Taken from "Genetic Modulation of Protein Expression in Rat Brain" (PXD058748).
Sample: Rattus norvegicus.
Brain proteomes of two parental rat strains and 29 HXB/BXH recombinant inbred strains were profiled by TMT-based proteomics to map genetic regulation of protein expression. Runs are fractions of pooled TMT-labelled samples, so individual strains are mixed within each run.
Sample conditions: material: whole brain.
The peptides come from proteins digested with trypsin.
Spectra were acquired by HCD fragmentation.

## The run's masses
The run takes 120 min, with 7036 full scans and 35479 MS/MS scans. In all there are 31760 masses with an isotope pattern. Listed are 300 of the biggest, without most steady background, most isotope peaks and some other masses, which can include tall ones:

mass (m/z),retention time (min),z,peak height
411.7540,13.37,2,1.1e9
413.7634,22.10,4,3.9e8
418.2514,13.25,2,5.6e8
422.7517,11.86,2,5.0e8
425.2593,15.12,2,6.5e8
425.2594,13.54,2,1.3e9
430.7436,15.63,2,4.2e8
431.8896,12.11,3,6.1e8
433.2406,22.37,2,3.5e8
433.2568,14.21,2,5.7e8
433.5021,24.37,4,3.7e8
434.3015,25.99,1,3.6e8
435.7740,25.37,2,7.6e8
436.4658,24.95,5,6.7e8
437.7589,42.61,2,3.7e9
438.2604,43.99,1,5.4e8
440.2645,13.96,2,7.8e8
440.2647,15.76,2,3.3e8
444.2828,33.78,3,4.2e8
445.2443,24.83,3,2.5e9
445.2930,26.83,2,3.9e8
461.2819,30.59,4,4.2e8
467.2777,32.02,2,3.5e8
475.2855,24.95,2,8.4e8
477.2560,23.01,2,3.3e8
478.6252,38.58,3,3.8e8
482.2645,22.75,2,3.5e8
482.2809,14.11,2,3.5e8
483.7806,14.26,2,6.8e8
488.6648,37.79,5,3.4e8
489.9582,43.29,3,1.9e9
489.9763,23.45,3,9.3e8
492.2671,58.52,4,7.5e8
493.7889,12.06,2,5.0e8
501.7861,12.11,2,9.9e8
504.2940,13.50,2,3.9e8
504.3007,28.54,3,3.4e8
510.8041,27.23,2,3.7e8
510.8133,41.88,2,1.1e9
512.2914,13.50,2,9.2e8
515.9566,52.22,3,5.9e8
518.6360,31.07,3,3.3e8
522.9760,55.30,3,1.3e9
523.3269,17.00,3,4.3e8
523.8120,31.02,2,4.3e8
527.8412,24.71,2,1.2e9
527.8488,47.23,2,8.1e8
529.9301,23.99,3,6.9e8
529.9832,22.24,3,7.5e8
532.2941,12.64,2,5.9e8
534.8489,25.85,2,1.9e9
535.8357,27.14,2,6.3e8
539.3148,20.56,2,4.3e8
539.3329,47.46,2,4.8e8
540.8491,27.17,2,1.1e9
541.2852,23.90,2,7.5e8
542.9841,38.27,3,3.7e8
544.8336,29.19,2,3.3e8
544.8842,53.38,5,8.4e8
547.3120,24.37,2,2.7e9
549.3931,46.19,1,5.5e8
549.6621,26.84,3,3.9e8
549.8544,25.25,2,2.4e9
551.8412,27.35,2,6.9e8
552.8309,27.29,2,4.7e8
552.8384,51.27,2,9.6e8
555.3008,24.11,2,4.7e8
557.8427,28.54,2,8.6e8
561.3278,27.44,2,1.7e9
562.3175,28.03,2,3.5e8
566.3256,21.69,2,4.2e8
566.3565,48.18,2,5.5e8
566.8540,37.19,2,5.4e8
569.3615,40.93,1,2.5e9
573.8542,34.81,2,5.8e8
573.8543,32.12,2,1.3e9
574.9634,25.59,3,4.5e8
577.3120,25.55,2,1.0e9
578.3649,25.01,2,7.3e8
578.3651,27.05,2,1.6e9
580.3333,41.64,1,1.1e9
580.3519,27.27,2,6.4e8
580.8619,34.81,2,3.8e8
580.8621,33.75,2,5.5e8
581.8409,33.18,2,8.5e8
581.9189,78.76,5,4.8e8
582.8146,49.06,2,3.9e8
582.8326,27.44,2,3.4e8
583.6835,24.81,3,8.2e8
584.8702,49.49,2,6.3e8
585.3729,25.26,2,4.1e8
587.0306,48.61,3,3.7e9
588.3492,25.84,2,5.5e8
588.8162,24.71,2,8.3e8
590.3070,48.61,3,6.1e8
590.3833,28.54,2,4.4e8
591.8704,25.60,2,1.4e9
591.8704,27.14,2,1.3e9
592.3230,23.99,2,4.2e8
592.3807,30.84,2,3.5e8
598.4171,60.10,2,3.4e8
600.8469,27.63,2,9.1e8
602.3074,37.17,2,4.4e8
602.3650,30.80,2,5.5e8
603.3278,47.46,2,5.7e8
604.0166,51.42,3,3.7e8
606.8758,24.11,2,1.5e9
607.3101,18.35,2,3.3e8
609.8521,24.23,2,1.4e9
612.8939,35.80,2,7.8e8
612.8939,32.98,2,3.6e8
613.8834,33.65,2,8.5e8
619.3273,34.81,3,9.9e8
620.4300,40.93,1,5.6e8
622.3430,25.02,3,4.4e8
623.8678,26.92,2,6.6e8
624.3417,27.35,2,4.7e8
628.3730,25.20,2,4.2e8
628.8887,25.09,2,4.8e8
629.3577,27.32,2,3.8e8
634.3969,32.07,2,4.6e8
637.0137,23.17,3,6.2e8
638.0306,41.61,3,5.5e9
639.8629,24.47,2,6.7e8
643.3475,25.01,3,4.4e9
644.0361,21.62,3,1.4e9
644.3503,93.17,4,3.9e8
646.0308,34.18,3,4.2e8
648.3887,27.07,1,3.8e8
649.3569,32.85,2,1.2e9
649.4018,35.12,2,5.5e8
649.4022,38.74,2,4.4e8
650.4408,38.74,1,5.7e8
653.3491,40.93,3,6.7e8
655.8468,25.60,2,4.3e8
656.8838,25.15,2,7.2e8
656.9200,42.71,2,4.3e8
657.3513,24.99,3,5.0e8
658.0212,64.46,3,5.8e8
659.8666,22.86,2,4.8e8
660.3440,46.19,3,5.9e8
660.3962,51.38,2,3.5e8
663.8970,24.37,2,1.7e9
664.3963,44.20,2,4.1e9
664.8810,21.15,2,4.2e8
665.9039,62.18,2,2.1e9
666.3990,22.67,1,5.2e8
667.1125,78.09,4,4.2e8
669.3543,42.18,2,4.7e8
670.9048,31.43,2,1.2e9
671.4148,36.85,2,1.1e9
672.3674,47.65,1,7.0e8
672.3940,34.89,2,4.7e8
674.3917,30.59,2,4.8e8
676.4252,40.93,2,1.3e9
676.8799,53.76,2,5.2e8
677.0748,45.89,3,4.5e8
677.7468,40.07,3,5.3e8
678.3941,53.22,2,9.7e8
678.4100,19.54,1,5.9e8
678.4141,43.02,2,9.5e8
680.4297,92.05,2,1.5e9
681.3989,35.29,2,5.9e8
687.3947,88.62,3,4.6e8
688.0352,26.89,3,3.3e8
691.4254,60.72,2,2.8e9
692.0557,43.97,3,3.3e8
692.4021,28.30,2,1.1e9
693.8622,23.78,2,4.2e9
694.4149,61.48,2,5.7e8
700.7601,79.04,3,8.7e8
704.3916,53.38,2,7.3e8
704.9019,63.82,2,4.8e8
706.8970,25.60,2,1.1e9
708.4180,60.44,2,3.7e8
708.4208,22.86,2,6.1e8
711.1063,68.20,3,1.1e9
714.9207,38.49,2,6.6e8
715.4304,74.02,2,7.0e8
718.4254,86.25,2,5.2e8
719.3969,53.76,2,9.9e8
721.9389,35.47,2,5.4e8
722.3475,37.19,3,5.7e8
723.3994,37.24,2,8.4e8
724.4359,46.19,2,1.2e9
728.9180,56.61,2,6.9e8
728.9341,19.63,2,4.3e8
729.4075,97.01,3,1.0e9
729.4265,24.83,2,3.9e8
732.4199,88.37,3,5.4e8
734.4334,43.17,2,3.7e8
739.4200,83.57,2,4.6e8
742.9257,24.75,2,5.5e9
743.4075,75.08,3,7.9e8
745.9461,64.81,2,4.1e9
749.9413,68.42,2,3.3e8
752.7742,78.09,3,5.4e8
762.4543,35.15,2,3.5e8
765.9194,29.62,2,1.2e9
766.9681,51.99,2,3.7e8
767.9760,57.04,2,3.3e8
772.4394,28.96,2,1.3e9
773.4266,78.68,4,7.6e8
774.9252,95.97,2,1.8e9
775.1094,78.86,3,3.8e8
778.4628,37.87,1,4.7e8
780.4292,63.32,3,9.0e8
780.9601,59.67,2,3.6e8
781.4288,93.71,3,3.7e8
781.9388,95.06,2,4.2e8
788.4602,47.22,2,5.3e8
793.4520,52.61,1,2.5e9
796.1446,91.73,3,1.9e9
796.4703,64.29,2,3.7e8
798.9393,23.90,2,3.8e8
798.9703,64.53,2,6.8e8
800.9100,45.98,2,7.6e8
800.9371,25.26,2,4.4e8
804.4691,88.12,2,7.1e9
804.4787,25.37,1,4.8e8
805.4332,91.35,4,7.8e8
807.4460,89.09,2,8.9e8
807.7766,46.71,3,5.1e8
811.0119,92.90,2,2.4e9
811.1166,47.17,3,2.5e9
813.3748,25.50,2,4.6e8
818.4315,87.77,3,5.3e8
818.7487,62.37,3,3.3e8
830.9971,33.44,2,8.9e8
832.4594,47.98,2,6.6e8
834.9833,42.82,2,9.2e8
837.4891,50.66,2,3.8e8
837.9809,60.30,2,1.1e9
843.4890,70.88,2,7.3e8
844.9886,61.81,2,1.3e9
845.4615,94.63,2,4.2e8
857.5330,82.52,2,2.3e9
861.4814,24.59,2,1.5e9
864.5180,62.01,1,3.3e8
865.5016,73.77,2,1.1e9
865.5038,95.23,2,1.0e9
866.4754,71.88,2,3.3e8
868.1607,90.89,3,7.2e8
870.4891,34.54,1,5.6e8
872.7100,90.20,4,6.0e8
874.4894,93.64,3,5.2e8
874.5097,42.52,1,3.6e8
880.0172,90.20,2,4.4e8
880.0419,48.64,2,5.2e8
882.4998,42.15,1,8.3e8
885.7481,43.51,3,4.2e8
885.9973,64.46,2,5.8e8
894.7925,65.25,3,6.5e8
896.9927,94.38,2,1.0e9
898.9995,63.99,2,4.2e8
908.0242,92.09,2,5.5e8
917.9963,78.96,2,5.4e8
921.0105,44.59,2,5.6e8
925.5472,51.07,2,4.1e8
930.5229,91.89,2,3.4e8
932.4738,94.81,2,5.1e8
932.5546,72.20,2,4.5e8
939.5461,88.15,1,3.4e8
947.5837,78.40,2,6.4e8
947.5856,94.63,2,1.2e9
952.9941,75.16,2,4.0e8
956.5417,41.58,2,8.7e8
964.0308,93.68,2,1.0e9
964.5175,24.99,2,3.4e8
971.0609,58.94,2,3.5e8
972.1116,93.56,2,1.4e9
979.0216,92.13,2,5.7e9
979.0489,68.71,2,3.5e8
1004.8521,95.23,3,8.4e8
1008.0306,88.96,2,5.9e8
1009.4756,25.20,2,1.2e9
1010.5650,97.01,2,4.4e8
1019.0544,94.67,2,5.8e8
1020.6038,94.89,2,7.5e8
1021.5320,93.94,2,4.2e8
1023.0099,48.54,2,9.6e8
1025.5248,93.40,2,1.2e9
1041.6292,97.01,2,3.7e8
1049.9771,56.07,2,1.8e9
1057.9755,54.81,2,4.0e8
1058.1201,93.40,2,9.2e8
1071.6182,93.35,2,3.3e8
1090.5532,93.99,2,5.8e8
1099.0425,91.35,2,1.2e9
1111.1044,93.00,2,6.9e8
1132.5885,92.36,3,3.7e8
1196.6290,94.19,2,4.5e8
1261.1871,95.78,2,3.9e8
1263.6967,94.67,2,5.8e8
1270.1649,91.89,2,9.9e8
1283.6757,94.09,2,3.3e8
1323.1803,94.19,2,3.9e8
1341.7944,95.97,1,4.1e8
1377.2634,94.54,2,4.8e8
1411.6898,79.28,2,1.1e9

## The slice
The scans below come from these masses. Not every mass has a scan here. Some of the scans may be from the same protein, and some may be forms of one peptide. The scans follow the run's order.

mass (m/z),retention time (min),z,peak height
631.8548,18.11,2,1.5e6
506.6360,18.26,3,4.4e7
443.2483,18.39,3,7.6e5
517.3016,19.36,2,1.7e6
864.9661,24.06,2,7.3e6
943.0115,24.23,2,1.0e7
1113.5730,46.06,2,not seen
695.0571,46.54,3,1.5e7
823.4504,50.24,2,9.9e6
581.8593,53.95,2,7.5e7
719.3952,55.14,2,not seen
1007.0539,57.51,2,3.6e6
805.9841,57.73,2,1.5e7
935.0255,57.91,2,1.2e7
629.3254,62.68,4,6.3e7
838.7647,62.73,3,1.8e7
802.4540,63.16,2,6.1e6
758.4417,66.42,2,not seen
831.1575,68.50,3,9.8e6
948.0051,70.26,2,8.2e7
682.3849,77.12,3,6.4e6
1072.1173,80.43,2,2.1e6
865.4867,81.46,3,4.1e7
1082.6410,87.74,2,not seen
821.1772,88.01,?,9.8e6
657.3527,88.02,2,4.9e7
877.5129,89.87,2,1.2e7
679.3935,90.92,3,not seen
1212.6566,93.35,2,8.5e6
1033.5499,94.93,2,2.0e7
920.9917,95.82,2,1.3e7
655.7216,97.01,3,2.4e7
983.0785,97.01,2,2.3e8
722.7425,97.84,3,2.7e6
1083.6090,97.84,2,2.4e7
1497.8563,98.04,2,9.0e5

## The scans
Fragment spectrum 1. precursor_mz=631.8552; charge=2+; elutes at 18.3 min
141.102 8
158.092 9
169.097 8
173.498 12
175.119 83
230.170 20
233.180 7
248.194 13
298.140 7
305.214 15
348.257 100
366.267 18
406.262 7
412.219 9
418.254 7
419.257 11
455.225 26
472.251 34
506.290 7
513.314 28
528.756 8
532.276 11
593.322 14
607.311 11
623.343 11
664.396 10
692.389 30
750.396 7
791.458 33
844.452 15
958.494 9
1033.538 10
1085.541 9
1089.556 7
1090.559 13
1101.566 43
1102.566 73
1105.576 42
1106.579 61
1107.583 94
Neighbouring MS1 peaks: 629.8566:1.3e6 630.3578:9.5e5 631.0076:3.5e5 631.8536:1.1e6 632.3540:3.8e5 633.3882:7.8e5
Best candidate: (+304.21)-NSSVVPAER (confidence 99%)
Annotated peaks:
175.12 → y1
472.25 → y4
844.45 → y8
419.26 → b1
506.29 → b2
593.32 → b3
692.39 → b4
791.46 → b5
158.09 → y1-NH3
455.23 → y4-NH3
664.40 → a4
623.34 → precursor-NH3(2+)
298.14 → PAE internal
305.21 → cleaved tag

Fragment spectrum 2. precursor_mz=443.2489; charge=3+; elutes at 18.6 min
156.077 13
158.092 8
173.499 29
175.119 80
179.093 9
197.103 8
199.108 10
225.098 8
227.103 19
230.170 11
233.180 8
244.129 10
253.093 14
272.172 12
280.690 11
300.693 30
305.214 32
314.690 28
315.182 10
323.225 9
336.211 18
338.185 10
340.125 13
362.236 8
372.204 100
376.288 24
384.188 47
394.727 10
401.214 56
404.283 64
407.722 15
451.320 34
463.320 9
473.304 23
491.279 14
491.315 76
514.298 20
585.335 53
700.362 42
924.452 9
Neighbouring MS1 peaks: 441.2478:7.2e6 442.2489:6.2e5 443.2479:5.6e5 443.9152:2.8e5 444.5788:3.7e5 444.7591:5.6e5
Best candidate: (+304.21)-VSHDALPER (confidence 99%)
Annotated peaks:
175.12 → y1
401.21 → y3
514.30 → y4
585.34 → y5
700.36 → y6
924.45 → y8
404.28 → b1
491.32 → b2
314.69 → b3(2+)
372.20 → b4(2+)
407.72 → b5(2+)
158.09 → y1-NH3
384.19 → y3-NH3
473.30 → b2-H2O
376.29 → a1
463.32 → a2
197.10 → SH-CO internal
199.11 → PE-CO internal
225.10 → SH internal
227.10 → PE internal
253.09 → HD internal
340.13 → SHD internal
305.21 → cleaved tag

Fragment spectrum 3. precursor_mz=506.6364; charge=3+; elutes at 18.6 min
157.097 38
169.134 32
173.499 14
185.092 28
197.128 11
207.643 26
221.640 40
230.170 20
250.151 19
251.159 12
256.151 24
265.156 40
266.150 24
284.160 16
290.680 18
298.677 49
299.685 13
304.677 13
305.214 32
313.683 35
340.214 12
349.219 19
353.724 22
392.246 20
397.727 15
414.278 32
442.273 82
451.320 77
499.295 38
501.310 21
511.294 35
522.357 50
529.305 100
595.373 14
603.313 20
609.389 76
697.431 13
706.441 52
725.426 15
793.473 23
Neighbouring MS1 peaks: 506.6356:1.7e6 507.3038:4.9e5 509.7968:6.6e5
Best candidate: (+304.21)-HSPVSPSAK(+304.21) (confidence 99%)
Annotated peaks:
451.32 → y1
522.36 → y2
609.39 → y3
706.44 → y4
353.72 → y4(2+)
793.47 → y5
442.27 → b1
221.64 → b1(2+)
529.31 → b2
265.16 → b2(2+)
313.68 → b3(2+)
725.43 → b4
511.29 → b2-H2O
256.15 → b2-H2O(2+)
304.68 → b3-H2O(2+)
397.73 → b5-H2O(2+)
414.28 → a1
501.31 → a2
697.43 → a4
157.10 → SP-CO internal
169.13 → PV-CO internal
185.09 → SP internal
197.13 → PV internal
266.15 → SPV-H2O internal
284.16 → SPV internal
305.21 → cleaved tag

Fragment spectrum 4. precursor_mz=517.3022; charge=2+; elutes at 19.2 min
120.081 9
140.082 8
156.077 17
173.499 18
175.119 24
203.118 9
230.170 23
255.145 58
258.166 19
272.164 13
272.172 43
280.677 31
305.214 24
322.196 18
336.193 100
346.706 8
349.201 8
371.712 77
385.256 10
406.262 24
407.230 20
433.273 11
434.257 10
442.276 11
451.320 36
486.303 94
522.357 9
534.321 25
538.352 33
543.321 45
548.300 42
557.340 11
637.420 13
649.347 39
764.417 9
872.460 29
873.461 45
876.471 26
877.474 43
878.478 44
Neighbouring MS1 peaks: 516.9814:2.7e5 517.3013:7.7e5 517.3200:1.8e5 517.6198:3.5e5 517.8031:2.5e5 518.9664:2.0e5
Best candidate: (+304.21)-AGDTIPR (confidence 98%)
Annotated peaks:
175.12 → y1
272.17 → y2
385.26 → y3
486.30 → y4
433.27 → b2
548.30 → b3
649.35 → b4
255.15 → y2-NH3
305.21 → cleaved tag

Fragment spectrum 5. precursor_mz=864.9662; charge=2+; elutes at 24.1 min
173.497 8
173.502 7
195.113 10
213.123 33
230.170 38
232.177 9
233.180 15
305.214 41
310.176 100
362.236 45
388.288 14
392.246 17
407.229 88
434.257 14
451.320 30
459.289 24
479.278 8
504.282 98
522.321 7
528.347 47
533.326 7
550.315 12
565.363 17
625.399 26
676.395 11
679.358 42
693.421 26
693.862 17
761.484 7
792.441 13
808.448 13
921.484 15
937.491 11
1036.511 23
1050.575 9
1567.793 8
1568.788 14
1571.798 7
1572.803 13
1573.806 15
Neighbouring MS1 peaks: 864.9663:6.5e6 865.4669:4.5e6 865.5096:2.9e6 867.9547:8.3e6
Best candidate: (+304.21)-SSAELEDQNK(+304.21) (confidence 99%)
Annotated peaks:
451.32 → y1
565.36 → y2
693.42 → y3
808.45 → y4
937.49 → y5
1050.58 → y6
392.25 → b1
479.28 → b2
550.32 → b3
679.36 → b4
792.44 → b5
921.48 → b6
1036.51 → b7
676.40 → y3-NH3
522.32 → a3
305.21 → cleaved tag

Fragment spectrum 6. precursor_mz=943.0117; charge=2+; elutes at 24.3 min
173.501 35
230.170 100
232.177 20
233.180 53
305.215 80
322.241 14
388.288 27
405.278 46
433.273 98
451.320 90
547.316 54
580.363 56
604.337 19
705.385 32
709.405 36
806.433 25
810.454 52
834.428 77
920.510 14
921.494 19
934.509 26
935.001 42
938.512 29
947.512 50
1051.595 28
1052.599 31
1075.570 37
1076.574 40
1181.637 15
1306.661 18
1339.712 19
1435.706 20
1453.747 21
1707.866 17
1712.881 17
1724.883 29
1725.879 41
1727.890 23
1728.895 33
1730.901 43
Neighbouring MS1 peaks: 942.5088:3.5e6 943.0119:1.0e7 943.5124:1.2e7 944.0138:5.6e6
Best candidate: (+304.21)-QNGTELQTEEK(+304.21) (confidence 99%)
Annotated peaks:
451.32 → y1
580.36 → y2
709.41 → y3
810.45 → y4
938.51 → y5
1051.60 → y6
433.27 → b1
547.32 → b2
604.34 → b3
705.39 → b4
834.43 → b5
947.51 → b6
1075.57 → b7
921.49 → y5-NH3
405.28 → a1
806.43 → a5
305.22 → cleaved tag
1052.60 → y6+i
1076.57 → b7+i

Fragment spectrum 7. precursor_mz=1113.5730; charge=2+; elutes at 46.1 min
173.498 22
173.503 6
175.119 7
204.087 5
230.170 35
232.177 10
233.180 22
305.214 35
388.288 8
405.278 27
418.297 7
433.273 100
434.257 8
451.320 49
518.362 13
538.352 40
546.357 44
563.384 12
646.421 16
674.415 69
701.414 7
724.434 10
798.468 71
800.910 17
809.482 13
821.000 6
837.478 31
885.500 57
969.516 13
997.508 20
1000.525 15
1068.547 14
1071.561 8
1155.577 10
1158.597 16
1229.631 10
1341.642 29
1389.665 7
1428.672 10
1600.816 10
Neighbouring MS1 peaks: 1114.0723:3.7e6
Best candidate: (+304.21)-QLQYC(+57.02)ASADSPYSK(+304.21) (confidence 99%)
Annotated peaks:
451.32 → y1
538.35 → y2
701.41 → y3
798.47 → y4
885.50 → y5
1000.53 → y6
1071.56 → y7
1158.60 → y8
1229.63 → y9
1389.67 → y10
433.27 → b1
546.36 → b2
674.42 → b3
837.48 → b4
997.51 → b5
1068.55 → b6
1155.58 → b7
1341.64 → b9
1428.67 → b10
405.28 → a1
518.36 → a2
646.42 → a3
809.48 → a4
969.52 → a5
305.21 → cleaved tag

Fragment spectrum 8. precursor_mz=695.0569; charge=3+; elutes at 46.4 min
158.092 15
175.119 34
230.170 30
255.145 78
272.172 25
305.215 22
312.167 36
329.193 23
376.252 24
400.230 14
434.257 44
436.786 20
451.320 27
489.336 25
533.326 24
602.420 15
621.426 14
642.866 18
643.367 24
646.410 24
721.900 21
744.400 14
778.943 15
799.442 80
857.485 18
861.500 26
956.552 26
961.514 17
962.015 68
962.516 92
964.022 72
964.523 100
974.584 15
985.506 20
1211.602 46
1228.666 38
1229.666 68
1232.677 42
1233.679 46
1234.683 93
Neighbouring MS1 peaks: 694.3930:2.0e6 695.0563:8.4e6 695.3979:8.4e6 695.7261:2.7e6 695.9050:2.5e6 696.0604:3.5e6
Best candidate: (+304.21)-ALLGGRPEADSALQGAPR (confidence 98%)
Annotated peaks:
175.12 → y1
272.17 → y2
400.23 → y4
799.44 → y8
985.51 → y10
1211.60 → y12
376.25 → b1
489.34 → b2
602.42 → b3
436.79 → b6(2+)
642.87 → b10(2+)
721.90 → b12(2+)
158.09 → y1-NH3
255.15 → y2-NH3
305.22 → cleaved tag
643.37 → b10(2+)+i
Probably mixed in: (+304.21)-EVLSGALSPGR, charge 2, m/z 695.40; its peaks: y3 329.19, b2 533.33, b3 646.41, y8 744.40, y9 857.49, b6 861.50, y10 956.55, b7 974.58

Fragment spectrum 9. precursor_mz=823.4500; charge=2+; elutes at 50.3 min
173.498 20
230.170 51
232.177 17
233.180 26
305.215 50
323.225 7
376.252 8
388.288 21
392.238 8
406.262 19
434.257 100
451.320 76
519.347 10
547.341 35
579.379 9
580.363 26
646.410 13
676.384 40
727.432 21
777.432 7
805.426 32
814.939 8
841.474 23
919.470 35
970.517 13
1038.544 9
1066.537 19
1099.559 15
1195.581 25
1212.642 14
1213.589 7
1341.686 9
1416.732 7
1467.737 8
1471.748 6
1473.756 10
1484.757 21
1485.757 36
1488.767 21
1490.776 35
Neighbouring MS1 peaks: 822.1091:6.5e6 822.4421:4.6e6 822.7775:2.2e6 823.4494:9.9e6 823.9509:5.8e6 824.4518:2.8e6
Best candidate: (+304.21)-ELEENFEK(+304.21) (confidence 99%)
Annotated peaks:
451.32 → y1
580.36 → y2
727.43 → y3
841.47 → y4
970.52 → y5
1099.56 → y6
1212.64 → y7
434.26 → b1
547.34 → b2
676.38 → b3
805.43 → b4
919.47 → b5
1066.54 → b6
1195.58 → b7
406.26 → a1
519.35 → a2
777.43 → a4
1038.54 → a6
814.94 → precursor-NH3(2+)
305.22 → cleaved tag

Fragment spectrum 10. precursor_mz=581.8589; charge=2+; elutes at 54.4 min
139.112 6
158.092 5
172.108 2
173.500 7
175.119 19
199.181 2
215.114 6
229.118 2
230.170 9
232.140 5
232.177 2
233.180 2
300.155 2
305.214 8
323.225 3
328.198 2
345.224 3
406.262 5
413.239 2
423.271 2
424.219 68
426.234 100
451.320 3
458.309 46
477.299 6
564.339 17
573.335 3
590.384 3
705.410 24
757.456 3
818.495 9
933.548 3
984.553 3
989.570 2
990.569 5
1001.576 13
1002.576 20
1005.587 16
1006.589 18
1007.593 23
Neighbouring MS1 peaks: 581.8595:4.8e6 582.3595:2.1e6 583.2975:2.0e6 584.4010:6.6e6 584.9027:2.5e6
Best candidate: (+304.21)-TAIDLIGR (confidence 85%); alternatively (+304.21)-TALDLLGR (confidence 15%)
The I/L forms fit the peaks equally well.
Annotated peaks for the first candidate:
175.12 → y1
232.14 → y2
345.22 → y3
458.31 → y4
573.34 → y5
757.46 → y7
406.26 → b1
477.30 → b2
590.38 → b3
705.41 → b4
818.50 → b5
158.09 → y1-NH3
215.11 → y2-NH3
328.20 → y3-NH3
300.16 → AID internal
413.24 → AIDL internal
305.21 → cleaved tag

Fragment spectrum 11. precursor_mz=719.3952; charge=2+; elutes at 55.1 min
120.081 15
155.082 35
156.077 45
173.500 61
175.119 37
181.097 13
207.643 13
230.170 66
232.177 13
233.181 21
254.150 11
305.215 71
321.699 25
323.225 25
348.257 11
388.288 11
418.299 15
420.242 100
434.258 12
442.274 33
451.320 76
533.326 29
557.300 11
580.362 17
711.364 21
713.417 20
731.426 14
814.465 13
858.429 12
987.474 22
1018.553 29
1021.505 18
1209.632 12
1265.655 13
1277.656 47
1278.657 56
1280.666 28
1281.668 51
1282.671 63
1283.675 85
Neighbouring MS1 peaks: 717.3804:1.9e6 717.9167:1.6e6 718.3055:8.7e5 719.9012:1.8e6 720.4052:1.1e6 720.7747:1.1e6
Best candidate: (+304.21)-DFGSFEK(+304.21) (confidence 99%)
Annotated peaks:
451.32 → y1
580.36 → y2
814.47 → y4
1018.55 → y6
420.24 → b1
711.36 → b4
858.43 → b5
987.47 → b6
120.08 → imm F
305.22 → cleaved tag

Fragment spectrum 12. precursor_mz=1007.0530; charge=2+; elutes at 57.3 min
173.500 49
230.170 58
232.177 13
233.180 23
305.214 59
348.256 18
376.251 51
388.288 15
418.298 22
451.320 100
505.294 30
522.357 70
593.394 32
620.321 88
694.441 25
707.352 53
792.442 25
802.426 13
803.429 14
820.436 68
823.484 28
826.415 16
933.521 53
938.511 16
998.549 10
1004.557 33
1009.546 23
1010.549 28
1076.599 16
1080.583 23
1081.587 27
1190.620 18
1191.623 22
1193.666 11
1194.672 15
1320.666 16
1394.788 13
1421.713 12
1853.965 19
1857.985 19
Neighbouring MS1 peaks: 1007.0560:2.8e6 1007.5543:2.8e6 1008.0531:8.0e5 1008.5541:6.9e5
Best candidate: (+304.21)-AEDSLLAADETAAK(+304.21) (confidence 99%)
Annotated peaks:
451.32 → y1
522.36 → y2
593.39 → y3
694.44 → y4
823.48 → y5
938.51 → y6
1009.55 → y7
1080.58 → y8
1193.67 → y9
376.25 → b1
505.29 → b2
620.32 → b3
707.35 → b4
820.44 → b5
933.52 → b6
1004.56 → b7
1190.62 → b9
802.43 → b5-H2O
348.26 → a1
792.44 → a5
305.21 → cleaved tag
1010.55 → y7+i
1081.59 → y8+i
1191.62 → b9+i
1194.67 → y9+i

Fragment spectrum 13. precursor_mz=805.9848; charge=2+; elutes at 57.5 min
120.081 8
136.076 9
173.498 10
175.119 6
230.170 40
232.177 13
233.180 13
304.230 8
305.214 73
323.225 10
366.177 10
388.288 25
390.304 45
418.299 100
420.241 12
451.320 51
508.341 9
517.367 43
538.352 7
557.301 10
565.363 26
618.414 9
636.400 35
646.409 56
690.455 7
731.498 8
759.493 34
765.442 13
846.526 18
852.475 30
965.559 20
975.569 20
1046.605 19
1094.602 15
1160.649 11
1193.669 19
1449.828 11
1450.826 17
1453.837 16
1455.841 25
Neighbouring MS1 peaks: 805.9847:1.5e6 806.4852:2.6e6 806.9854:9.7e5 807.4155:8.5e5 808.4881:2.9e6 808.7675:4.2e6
Best candidate: (+304.21)-IVELSEANK(+304.21) (confidence 99%)
Annotated peaks:
451.32 → y1
565.36 → y2
636.40 → y3
765.44 → y4
852.48 → y5
965.56 → y6
1094.60 → y7
1193.67 → y8
418.30 → b1
517.37 → b2
646.41 → b3
759.49 → b4
846.53 → b5
975.57 → b6
1046.61 → b7
1160.65 → b8
390.30 → a1
618.41 → a3
731.50 → a4
305.21 → cleaved tag

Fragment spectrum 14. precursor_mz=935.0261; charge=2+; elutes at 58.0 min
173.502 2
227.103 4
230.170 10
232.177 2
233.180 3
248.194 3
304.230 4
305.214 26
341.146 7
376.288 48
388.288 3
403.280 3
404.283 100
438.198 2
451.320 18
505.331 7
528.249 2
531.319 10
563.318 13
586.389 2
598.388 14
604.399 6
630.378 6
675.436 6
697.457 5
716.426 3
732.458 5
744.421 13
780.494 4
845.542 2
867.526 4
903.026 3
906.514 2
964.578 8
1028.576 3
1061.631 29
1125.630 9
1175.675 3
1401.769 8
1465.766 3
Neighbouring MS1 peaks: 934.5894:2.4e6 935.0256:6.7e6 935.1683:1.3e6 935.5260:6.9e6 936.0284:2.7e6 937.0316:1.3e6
Best candidate: (+304.21)-VPENPPSM(+15.99)VFK(+304.21) (confidence 99%)
Annotated peaks:
451.32 → y1
598.39 → y2
697.46 → y3
1028.58 → y6
1125.63 → y7
563.32 → y7(2+)
1465.77 → y10
404.28 → b1
630.38 → b3
744.42 → b4
780.49 → y4-CH4SO
867.53 → y5-CH4SO
964.58 → y6-CH4SO
1061.63 → y7-CH4SO
531.32 → y7-CH4SO(2+)
1175.68 → y8-CH4SO
1401.77 → y10-CH4SO
376.29 → a1
716.43 → a4
903.03 → precursor-CH4SO(2+)
227.10 → PE internal
341.15 → PEN internal
438.20 → PENP internal
528.25 → PPSM(+15.99)V internal
305.21 → cleaved tag

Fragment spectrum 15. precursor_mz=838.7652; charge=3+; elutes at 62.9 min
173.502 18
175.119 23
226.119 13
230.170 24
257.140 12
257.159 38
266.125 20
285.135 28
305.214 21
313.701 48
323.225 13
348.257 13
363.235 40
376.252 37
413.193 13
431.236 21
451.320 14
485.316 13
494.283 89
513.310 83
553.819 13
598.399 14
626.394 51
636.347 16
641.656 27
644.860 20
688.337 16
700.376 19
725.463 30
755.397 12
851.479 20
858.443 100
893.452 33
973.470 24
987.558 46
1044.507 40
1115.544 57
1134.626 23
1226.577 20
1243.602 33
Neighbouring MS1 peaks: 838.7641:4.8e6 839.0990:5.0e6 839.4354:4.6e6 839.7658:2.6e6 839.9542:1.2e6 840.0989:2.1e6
Best candidate: (+304.21)-AHIVFDFHQAADGIQEQQR (confidence 99%)
Annotated peaks:
175.12 → y1
431.24 → y3
688.34 → y5
858.44 → y7
973.47 → y8
1044.51 → y9
1115.54 → y10
1243.60 → y11
376.25 → b1
513.31 → b2
257.16 → b2(2+)
626.39 → b3
313.70 → b3(2+)
725.46 → b4
363.24 → b4(2+)
987.56 → b6
494.28 → b6(2+)
1134.63 → b7
636.35 → b8(2+)
700.38 → b9(2+)
1226.58 → y11-NH3
348.26 → a1
485.32 → a2
598.40 → a3
257.14 → FH-CO internal
266.13 → HQ internal
285.14 → FH internal
413.19 → FHQ internal
305.21 → cleaved tag

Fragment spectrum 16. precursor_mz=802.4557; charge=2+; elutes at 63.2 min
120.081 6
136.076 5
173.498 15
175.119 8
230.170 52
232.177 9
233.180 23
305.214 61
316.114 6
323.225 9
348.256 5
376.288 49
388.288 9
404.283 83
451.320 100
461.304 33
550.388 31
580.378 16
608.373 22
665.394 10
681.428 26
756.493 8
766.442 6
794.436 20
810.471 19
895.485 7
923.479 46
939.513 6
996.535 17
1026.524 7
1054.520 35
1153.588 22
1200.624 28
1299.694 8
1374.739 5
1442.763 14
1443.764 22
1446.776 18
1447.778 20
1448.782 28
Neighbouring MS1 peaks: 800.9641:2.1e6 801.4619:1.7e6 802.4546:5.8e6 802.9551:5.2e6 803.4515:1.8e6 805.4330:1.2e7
Best candidate: (+304.21)-VGFGEEMVK(+304.21) (confidence 99%)
Annotated peaks:
451.32 → y1
550.39 → y2
681.43 → y3
810.47 → y4
939.51 → y5
996.54 → y6
1200.62 → y8
404.28 → b1
461.30 → b2
608.37 → b3
665.39 → b4
794.44 → b5
923.48 → b6
1054.52 → b7
1153.59 → b8
376.29 → a1
580.38 → a3
766.44 → a5
895.49 → a6
1026.52 → a7
316.11 → GEE internal
120.08 → imm F
305.21 → cleaved tag

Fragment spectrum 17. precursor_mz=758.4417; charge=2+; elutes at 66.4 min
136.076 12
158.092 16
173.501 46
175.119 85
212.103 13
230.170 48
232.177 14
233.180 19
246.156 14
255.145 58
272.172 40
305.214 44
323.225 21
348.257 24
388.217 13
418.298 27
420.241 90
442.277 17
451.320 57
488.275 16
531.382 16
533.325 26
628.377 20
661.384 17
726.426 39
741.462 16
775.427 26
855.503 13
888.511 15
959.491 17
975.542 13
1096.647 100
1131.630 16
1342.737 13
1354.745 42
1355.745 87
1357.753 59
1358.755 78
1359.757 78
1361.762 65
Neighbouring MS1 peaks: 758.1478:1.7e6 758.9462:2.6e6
Best candidate: (+304.21)-DIQNLSVGLPR (confidence 99%)
Annotated peaks:
175.12 → y1
272.17 → y2
442.28 → y4
628.38 → y6
741.46 → y7
855.50 → y8
1096.65 → y10
420.24 → b1
533.33 → b2
661.38 → b3
775.43 → b4
888.51 → b5
975.54 → b6
1131.63 → b8
158.09 → y1-NH3
255.15 → y2-NH3
305.21 → cleaved tag

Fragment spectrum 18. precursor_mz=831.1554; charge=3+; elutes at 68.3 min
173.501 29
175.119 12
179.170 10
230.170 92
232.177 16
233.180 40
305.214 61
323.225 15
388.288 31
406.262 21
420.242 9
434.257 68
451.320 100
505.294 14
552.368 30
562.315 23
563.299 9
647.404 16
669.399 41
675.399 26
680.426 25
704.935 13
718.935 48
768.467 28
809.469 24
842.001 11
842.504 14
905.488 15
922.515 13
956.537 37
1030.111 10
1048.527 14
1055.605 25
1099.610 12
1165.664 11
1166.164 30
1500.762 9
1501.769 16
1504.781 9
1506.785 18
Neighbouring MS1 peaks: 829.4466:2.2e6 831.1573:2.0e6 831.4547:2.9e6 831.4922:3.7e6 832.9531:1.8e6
Best candidate: (+304.21)-EAGITEK(+304.21)VVFEQTK(+304.21) (confidence 99%)
Annotated peaks:
451.32 → y1
552.37 → y2
680.43 → y3
809.47 → y4
956.54 → y5
1055.61 → y6
434.26 → b1
505.29 → b2
562.32 → b3
675.40 → b4
905.49 → b6
669.40 → b7(2+)
718.94 → b8(2+)
768.47 → b9(2+)
842.00 → b10(2+)
406.26 → a1
647.40 → a4
305.21 → cleaved tag
842.50 → b10(2+)+i

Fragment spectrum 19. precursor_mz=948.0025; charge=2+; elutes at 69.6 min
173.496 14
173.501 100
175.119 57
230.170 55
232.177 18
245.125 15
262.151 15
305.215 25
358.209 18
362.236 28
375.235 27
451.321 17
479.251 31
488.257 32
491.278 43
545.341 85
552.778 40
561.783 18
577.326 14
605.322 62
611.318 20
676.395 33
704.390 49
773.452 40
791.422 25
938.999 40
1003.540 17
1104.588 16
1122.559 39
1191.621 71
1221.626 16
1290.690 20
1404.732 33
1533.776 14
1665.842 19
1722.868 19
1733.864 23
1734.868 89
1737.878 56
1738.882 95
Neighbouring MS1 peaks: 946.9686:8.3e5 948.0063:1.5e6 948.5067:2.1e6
Best candidate: (+304.21)-GENVSTTEVEAVLSR (confidence 99%)
Annotated peaks:
175.12 → y1
262.15 → y2
375.24 → y3
545.34 → y5
773.45 → y7
1003.54 → y9
1104.59 → y10
1191.62 → y11
1290.69 → y12
1404.73 → y13
1533.78 → y14
362.24 → b1
491.28 → b2
605.32 → b3
704.39 → b4
791.42 → b5
1122.56 → b8
1221.63 → b9
245.13 → y2-NH3
358.21 → y3-NH3
577.33 → a3
676.40 → a4
939.00 → precursor-H2O(2+)
305.22 → cleaved tag

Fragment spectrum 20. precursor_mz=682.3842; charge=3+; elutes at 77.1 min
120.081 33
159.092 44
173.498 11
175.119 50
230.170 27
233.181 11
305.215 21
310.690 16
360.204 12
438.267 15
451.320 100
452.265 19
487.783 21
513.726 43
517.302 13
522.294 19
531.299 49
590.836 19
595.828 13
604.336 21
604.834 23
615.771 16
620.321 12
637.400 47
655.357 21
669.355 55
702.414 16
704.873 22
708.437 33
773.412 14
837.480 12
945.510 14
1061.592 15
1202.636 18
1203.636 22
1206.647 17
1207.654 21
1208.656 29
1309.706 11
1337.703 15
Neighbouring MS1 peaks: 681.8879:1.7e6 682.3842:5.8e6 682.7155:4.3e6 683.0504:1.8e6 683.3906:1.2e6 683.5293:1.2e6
Best candidate: (+304.21)-REEALASFEAWK(+304.21) (confidence 99%)
Annotated peaks:
451.32 → y1
637.40 → y2
708.44 → y3
837.48 → y4
360.20 → b3(2+)
452.27 → b5(2+)
487.78 → b6(2+)
1061.59 → b7
531.30 → b7(2+)
1208.66 → b8
604.83 → b8(2+)
1337.70 → b9
669.36 → b9(2+)
704.87 → b10(2+)
310.69 → y2-NH3(2+)
1309.71 → y9-NH3
655.36 → y9-NH3(2+)
773.41 → b4-NH3
522.29 → b7-H2O(2+)
595.83 → b8-H2O(2+)
120.08 → imm F
159.09 → imm W
305.22 → cleaved tag

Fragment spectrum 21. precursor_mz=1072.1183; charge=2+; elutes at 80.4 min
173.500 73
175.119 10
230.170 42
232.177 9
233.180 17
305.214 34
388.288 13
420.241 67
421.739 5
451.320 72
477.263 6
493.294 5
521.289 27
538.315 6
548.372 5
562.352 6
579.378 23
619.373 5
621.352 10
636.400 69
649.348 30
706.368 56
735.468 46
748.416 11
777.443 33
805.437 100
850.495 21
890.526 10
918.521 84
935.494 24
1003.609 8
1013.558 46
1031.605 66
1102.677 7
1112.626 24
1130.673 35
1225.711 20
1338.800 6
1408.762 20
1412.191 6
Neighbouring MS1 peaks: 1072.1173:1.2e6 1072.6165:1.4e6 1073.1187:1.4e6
Best candidate: (+304.21)-DTQGVILVYDVGQK(+304.21) (confidence 99%)
Annotated peaks:
451.32 → y1
579.38 → y2
636.40 → y3
735.47 → y4
850.50 → y5
1013.56 → y6
1112.63 → y7
1225.71 → y8
1338.80 → y9
420.24 → b1
521.29 → b2
649.35 → b3
706.37 → b4
805.44 → b5
918.52 → b6
1031.61 → b7
1130.67 → b8
1408.76 → b10
562.35 → y2-NH3
619.37 → y3-NH3
493.29 → a2
621.35 → a3
777.44 → a5
890.53 → a6
1003.61 → a7
1102.68 → a8
305.21 → cleaved tag

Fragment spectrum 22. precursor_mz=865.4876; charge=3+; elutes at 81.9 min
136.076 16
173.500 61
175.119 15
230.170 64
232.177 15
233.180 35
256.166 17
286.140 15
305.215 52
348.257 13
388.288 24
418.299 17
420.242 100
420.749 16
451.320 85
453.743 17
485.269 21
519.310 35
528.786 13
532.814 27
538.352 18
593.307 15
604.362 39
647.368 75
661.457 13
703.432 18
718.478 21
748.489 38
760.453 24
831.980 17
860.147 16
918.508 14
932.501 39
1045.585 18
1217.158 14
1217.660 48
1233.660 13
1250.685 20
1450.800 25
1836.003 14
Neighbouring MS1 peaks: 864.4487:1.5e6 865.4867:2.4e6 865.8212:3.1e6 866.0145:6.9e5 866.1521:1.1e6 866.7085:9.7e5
Best candidate: (+304.21)-DVQIGDIVTVGEC(+57.02)RPLSK(+304.21) (confidence 99%)
Annotated peaks:
451.32 → y1
538.35 → y2
748.49 → y4
532.81 → y6(2+)
1250.69 → y8
1450.80 → y10
831.98 → y12(2+)
420.24 → b1
519.31 → b2
647.37 → b3
760.45 → b4
932.50 → b6
1045.59 → b7
1233.66 → y8-NH3
286.14 → IGD internal
305.22 → cleaved tag

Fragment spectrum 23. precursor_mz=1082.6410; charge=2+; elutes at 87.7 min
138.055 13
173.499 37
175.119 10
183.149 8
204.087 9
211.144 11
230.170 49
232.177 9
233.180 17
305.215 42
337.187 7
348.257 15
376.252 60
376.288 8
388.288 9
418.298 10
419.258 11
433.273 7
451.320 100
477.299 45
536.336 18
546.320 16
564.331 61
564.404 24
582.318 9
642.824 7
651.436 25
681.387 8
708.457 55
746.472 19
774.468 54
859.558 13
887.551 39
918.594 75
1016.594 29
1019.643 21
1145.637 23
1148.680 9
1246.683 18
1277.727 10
Best candidate: (+304.21)-ATSPLIEETPIGSIK(+304.21) (confidence 99%)
Annotated peaks:
451.32 → y1
564.40 → y2
651.44 → y3
708.46 → y4
918.59 → y6
1019.64 → y7
1148.68 → y8
1277.73 → y9
376.25 → b1
477.30 → b2
564.33 → b3
774.47 → b5
887.55 → b6
1016.59 → b7
1145.64 → b8
1246.68 → b9
546.32 → b3-H2O
348.26 → a1
536.34 → a3
746.47 → a5
859.56 → a6
183.15 → PL-CO internal
211.14 → PL internal
305.22 → cleaved tag

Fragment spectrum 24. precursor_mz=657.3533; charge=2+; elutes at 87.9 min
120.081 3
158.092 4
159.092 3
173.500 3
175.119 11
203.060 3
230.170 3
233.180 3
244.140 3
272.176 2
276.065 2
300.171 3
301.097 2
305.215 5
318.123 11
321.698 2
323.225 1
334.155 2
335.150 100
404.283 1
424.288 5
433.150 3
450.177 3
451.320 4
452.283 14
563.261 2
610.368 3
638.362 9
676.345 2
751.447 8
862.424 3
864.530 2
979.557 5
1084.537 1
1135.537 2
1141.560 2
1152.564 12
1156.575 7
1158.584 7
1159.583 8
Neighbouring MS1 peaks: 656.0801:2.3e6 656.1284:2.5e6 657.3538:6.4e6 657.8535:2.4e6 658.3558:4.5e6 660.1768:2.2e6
Best candidate: (+304.21)-FWLIDC(+57.02)R (confidence 99%)
Annotated peaks:
175.12 → y1
335.15 → y2
450.18 → y3
563.26 → y4
676.35 → y5
862.42 → y6
452.28 → b1
638.36 → b2
751.45 → b3
864.53 → b4
979.56 → b5
158.09 → y1-NH3
318.12 → y2-NH3
433.15 → y3-NH3
424.29 → a1
610.37 → a2
272.18 → WL-CO internal
276.07 → DC(+57.02) internal
300.17 → WL internal
120.08 → imm F
159.09 → imm W
305.22 → cleaved tag

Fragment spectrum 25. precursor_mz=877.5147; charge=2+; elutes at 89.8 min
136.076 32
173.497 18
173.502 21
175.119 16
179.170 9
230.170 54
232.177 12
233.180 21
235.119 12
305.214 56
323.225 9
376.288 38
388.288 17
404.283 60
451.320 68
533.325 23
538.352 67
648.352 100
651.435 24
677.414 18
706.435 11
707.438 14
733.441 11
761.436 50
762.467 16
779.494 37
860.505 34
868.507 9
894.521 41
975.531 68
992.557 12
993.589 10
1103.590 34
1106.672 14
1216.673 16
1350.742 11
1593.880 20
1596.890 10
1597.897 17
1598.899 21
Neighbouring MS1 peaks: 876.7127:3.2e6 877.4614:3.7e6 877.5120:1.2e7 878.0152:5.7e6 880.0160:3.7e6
Best candidate: (+304.21)-VEDLVDQLSK(+304.21) (confidence 99%)
Annotated peaks:
451.32 → y1
538.35 → y2
651.44 → y3
779.49 → y4
894.52 → y5
993.59 → y6
1106.67 → y7
1350.74 → y9
404.28 → b1
533.33 → b2
648.35 → b3
761.44 → b4
860.51 → b5
975.53 → b6
1103.59 → b7
1216.67 → b8
762.47 → y4-NH3
376.29 → a1
733.44 → a4
868.51 → precursor-H2O(2+)
305.21 → cleaved tag

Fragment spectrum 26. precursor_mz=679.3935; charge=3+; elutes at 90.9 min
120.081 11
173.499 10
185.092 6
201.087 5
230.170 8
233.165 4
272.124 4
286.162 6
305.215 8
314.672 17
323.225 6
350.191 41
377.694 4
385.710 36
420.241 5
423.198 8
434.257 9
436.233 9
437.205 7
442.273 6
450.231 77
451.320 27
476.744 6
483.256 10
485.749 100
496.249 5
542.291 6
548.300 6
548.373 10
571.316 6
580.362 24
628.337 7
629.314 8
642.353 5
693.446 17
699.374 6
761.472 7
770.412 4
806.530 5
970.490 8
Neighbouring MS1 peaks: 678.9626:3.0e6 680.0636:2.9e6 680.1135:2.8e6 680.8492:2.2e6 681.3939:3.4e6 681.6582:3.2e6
Best candidate: (+304.21)-HADAAEALFLLEK(+304.21) (confidence 99%)
Annotated peaks:
451.32 → y1
580.36 → y2
693.45 → y3
806.53 → y4
442.27 → b1
628.34 → b3
314.67 → b3(2+)
699.37 → b4
350.19 → b4(2+)
770.41 → b5
385.71 → b5(2+)
450.23 → b6(2+)
970.49 → b7
485.75 → b7(2+)
542.29 → b8(2+)
476.74 → b7-H2O(2+)
201.09 → AE internal
272.12 → AAE internal
120.08 → imm F
305.22 → cleaved tag

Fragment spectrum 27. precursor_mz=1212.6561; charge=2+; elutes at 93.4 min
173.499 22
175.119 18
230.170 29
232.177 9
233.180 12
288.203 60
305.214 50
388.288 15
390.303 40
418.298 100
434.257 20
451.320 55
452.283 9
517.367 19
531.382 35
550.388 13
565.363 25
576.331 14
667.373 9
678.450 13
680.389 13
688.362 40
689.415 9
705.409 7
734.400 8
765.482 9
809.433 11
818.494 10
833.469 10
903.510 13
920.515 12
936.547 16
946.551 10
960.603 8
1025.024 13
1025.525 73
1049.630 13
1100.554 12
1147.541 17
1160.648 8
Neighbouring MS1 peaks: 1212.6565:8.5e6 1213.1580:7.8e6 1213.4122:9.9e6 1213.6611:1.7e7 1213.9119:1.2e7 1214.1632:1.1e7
Best candidate: (+304.21)-IIFSGNLFQYQEDNK(+304.21) (confidence 99%)
Annotated peaks:
451.32 → y1
565.36 → y2
680.39 → y3
809.43 → y4
1100.55 → y6
418.30 → b1
531.38 → b2
678.45 → b3
765.48 → b4
936.55 → b6
1049.63 → b7
390.30 → a1
305.21 → cleaved tag

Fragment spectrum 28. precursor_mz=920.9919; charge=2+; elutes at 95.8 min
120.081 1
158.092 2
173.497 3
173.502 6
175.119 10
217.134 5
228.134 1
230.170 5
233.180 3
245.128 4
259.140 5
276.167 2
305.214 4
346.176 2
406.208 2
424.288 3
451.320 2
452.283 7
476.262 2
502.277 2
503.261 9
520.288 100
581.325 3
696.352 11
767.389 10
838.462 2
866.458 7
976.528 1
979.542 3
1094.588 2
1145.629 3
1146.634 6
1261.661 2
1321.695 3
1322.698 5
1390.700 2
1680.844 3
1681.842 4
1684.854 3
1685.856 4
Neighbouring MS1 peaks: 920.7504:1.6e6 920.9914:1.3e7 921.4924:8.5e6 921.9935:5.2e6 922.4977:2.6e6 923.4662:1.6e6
Best candidate: (+304.21)-FEDAVINLDPFTR (confidence 99%)
Annotated peaks:
175.12 → y1
276.17 → y2
520.29 → y4
1145.63 → y10
452.28 → b1
581.33 → b2
696.35 → b3
767.39 → b4
866.46 → b5
979.54 → b6
1321.70 → b9
158.09 → y1-NH3
259.14 → y2-NH3
406.21 → y3-NH3
502.28 → y4-H2O
503.26 → y4-NH3
424.29 → a1
838.46 → a5
217.13 → PF-CO internal
228.13 → IN internal
245.13 → PF internal
346.18 → PFT internal
120.08 → imm F
305.21 → cleaved tag

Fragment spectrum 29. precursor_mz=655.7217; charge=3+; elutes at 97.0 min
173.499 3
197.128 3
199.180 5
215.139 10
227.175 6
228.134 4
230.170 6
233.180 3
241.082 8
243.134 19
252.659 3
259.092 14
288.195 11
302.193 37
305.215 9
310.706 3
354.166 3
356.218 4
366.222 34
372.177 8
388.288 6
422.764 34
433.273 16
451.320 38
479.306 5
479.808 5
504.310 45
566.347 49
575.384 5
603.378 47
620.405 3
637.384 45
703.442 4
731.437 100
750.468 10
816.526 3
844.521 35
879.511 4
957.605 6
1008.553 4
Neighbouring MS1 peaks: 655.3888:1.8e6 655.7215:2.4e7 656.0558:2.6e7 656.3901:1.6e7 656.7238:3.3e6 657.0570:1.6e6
Best candidate: (+304.21)-QAVQILEELADK(+304.21) (confidence 99%)
Annotated peaks:
451.32 → y1
566.35 → y2
637.38 → y3
750.47 → y4
879.51 → y5
1008.55 → y6
433.27 → b1
504.31 → b2
603.38 → b3
731.44 → b4
844.52 → b5
957.61 → b6
575.38 → a3
703.44 → a4
816.53 → a5
199.18 → IL-CO internal
215.14 → LE-CO internal
227.18 → IL internal
228.13 → VQ internal
241.08 → EE-H2O internal
243.13 → LE internal
259.09 → EE internal
354.17 → LEE-H2O internal
356.22 → ILE internal
372.18 → LEE internal
305.22 → cleaved tag

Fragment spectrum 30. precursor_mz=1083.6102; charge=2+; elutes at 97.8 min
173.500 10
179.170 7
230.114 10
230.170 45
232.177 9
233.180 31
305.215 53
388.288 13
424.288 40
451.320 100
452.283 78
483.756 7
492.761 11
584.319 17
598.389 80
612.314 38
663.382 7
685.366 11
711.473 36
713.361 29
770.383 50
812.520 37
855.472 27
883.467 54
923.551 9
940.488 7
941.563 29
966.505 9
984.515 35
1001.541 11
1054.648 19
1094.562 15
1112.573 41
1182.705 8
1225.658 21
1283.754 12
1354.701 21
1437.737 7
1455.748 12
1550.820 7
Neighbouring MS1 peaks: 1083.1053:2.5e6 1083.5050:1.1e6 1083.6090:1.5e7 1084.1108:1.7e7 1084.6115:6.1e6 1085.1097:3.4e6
Best candidate: (+304.21)-FC(+57.02)TGLTQIETLFK(+304.21) (confidence 99%)
Annotated peaks:
451.32 → y1
598.39 → y2
711.47 → y3
812.52 → y4
941.56 → y5
1054.65 → y6
1182.71 → y7
1283.75 → y8
452.28 → b1
612.31 → b2
713.36 → b3
770.38 → b4
883.47 → b5
984.52 → b6
1112.57 → b7
1225.66 → b8
1354.70 → b9
1455.75 → b10
923.55 → y5-H2O
966.51 → b6-H2O
1094.56 → b7-H2O
1437.74 → b10-H2O
1550.82 → b11-H2O
424.29 → a1
584.32 → a2
685.37 → a3
855.47 → a5
230.11 → TQ internal
305.22 → cleaved tag

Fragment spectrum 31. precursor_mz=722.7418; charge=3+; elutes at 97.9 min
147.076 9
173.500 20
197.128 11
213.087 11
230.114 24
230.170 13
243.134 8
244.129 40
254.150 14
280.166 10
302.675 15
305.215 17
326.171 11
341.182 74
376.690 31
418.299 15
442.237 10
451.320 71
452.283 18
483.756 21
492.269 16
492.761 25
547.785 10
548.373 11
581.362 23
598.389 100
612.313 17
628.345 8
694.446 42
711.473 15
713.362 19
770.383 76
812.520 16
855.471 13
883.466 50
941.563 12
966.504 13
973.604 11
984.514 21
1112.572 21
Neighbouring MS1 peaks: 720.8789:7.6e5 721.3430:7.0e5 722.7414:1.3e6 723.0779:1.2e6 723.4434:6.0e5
The same neutral mass as scan 30, in a different charge state and at about the same time. Shared peaks include that scan's b5, b6, b7, y1, y2, y3, y4 and y5.
Best candidate: (+304.21)-FC(+57.02)TGLTQIETLFK(+304.21) (confidence 99%)
Annotated peaks:
451.32 → y1
598.39 → y2
711.47 → y3
812.52 → y4
941.56 → y5
452.28 → b1
612.31 → b2
713.36 → b3
770.38 → b4
883.47 → b5
984.51 → b6
1112.57 → b7
581.36 → y2-NH3
694.45 → y3-NH3
966.50 → b6-H2O
855.47 → a5
230.11 → TQ internal
243.13 → IE internal
305.22 → cleaved tag

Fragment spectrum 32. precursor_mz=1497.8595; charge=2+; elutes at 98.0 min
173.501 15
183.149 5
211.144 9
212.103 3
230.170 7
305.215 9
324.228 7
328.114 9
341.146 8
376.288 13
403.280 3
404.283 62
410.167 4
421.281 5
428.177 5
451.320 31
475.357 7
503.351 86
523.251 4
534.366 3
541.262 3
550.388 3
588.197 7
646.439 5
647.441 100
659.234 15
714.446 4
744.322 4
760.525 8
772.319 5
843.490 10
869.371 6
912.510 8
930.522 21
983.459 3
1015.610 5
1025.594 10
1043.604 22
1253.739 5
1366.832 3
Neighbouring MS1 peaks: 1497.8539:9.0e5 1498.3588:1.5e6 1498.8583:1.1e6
Best candidate: (+304.21)-VVPNESIPIIPIPDDMEAIPVK(+304.21) (confidence 99%)
Annotated peaks:
451.32 → y1
550.39 → y2
647.44 → y3
760.53 → y4
404.28 → b1
503.35 → b2
714.45 → b4
843.49 → b5
930.52 → b6
1043.60 → b7
1253.74 → b9
1366.83 → b10
912.51 → b6-H2O
1025.59 → b7-H2O
376.29 → a1
475.36 → a2
1015.61 → a7
183.15 → IP-CO internal
211.14 → IP internal
212.10 → PN internal
324.23 → IPI internal
328.11 → PDD internal
341.15 → PNE internal
421.28 → PIIP internal
428.18 → PNES internal
534.37 → PIIPI internal
541.26 → PNESI internal
588.20 → PDDME internal
659.23 → PDDMEA internal
305.22 → cleaved tag

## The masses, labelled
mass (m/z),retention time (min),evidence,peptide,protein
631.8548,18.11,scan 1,(+304.21)-NSSVVPAER,Ptprg
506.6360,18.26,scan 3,(+304.21)-HSPVSPSAK(+304.21),Ank2
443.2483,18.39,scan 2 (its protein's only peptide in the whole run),(+304.21)-VSHDALPER,Man2a2 (rests on one peptide)
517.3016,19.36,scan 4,(+304.21)-AGDTIPR,Slc27a1
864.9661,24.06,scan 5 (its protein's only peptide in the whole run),(+304.21)-SSAELEDQNK(+304.21),Mtcl2 (rests on one peptide)
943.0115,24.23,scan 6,(+304.21)-QNGTELQTEEK(+304.21),Map9
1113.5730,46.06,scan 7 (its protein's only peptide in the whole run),(+304.21)-QLQYC(+57.02)ASADSPYSK(+304.21),Ctnnd2 (rests on one peptide)
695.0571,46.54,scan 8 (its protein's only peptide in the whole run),(+304.21)-ALLGGRPEADSALQGAPR,Mfsd1 (rests on one peptide)
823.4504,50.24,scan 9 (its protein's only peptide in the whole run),(+304.21)-ELEENFEK(+304.21),Mtus2 (rests on one peptide)
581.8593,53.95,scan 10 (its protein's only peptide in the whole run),(+304.21)-TAIDLIGR,Wdr7 (or a close relative) (rests on one peptide)
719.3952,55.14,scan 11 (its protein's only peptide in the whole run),(+304.21)-DFGSFEK(+304.21),Sod2 (rests on one peptide)
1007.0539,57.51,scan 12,(+304.21)-AEDSLLAADETAAK(+304.21),Tpm1 (or a close relative)
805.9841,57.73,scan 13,(+304.21)-IVELSEANK(+304.21),Cit
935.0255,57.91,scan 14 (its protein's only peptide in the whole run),(+304.21)-VPENPPSM(+15.99)VFK(+304.21),Tagln (rests on one peptide)
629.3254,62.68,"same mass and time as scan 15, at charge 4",(+304.21)-AHIVFDFHQAADGIQEQQR,Adss2
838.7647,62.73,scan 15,(+304.21)-AHIVFDFHQAADGIQEQQR,Adss2
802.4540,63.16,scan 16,(+304.21)-VGFGEEMVK(+304.21),Ptprd
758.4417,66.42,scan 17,(+304.21)-DIQNLSVGLPR,Cdkl5
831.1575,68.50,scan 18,(+304.21)-EAGITEK(+304.21)VVFEQTK(+304.21),Tpi1
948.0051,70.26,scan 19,(+304.21)-GENVSTTEVEAVLSR,Slc27a1
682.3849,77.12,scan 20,(+304.21)-REEALASFEAWK(+304.21),Map9
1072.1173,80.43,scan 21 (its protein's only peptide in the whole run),(+304.21)-DTQGVILVYDVGQK(+304.21),Dnajc27 (rests on one peptide)
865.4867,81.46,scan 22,(+304.21)-DVQIGDIVTVGEC(+57.02)RPLSK(+304.21),Rps11
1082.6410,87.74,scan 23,(+304.21)-ATSPLIEETPIGSIK(+304.21),Ank2
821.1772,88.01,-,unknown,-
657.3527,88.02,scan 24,(+304.21)-FWLIDC(+57.02)R,Ank2
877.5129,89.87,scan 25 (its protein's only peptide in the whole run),(+304.21)-VEDLVDQLSK(+304.21),Trip11 (rests on one peptide)
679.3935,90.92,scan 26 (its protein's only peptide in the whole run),(+304.21)-HADAAEALFLLEK(+304.21),Ptpdc1 (rests on one peptide)
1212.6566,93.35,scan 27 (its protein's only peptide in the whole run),(+304.21)-IIFSGNLFQYQEDNK(+304.21),Niban2 (rests on one peptide)
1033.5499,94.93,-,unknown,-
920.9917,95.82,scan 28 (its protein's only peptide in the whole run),(+304.21)-FEDAVINLDPFTR,Vps13d (rests on one peptide)
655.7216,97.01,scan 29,(+304.21)-QAVQILEELADK(+304.21),Sh3gl1
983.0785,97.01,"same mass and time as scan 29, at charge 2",(+304.21)-QAVQILEELADK(+304.21),Sh3gl1
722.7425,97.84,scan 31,(+304.21)-FC(+57.02)TGLTQIETLFK(+304.21),Ckb
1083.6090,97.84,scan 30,(+304.21)-FC(+57.02)TGLTQIETLFK(+304.21),Ckb
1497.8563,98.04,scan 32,(+304.21)-VVPNESIPIIPIPDDMEAIPVK(+304.21),Ptprg

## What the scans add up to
- Scans 1 and 32: 2 peptides of Receptor-type tyrosine-protein phosphatase gamma (Ptprg, F1LP13). These scans cover residues 807-828 and 1178-1186 of its 1442 residues.
- Scans 3, 23 and 24: 3 peptides of Ankyrin 2 (Ank2, F1M5N3). These scans cover residues 1262-1268, 1716-1730 and 1811-1819 of its 4017 residues.
- Scans 4 and 19: 2 peptides of Long-chain fatty acid transport protein 1 (Slc27a1, P97849). These scans cover residues 74-80 and 516-530 of its 646 residues.
- Scans 6 and 20: 2 peptides of Microtubule-associated protein 9 (Map9, D3ZAG3). These scans cover residues 217-227 and 465-476 of its 646 residues.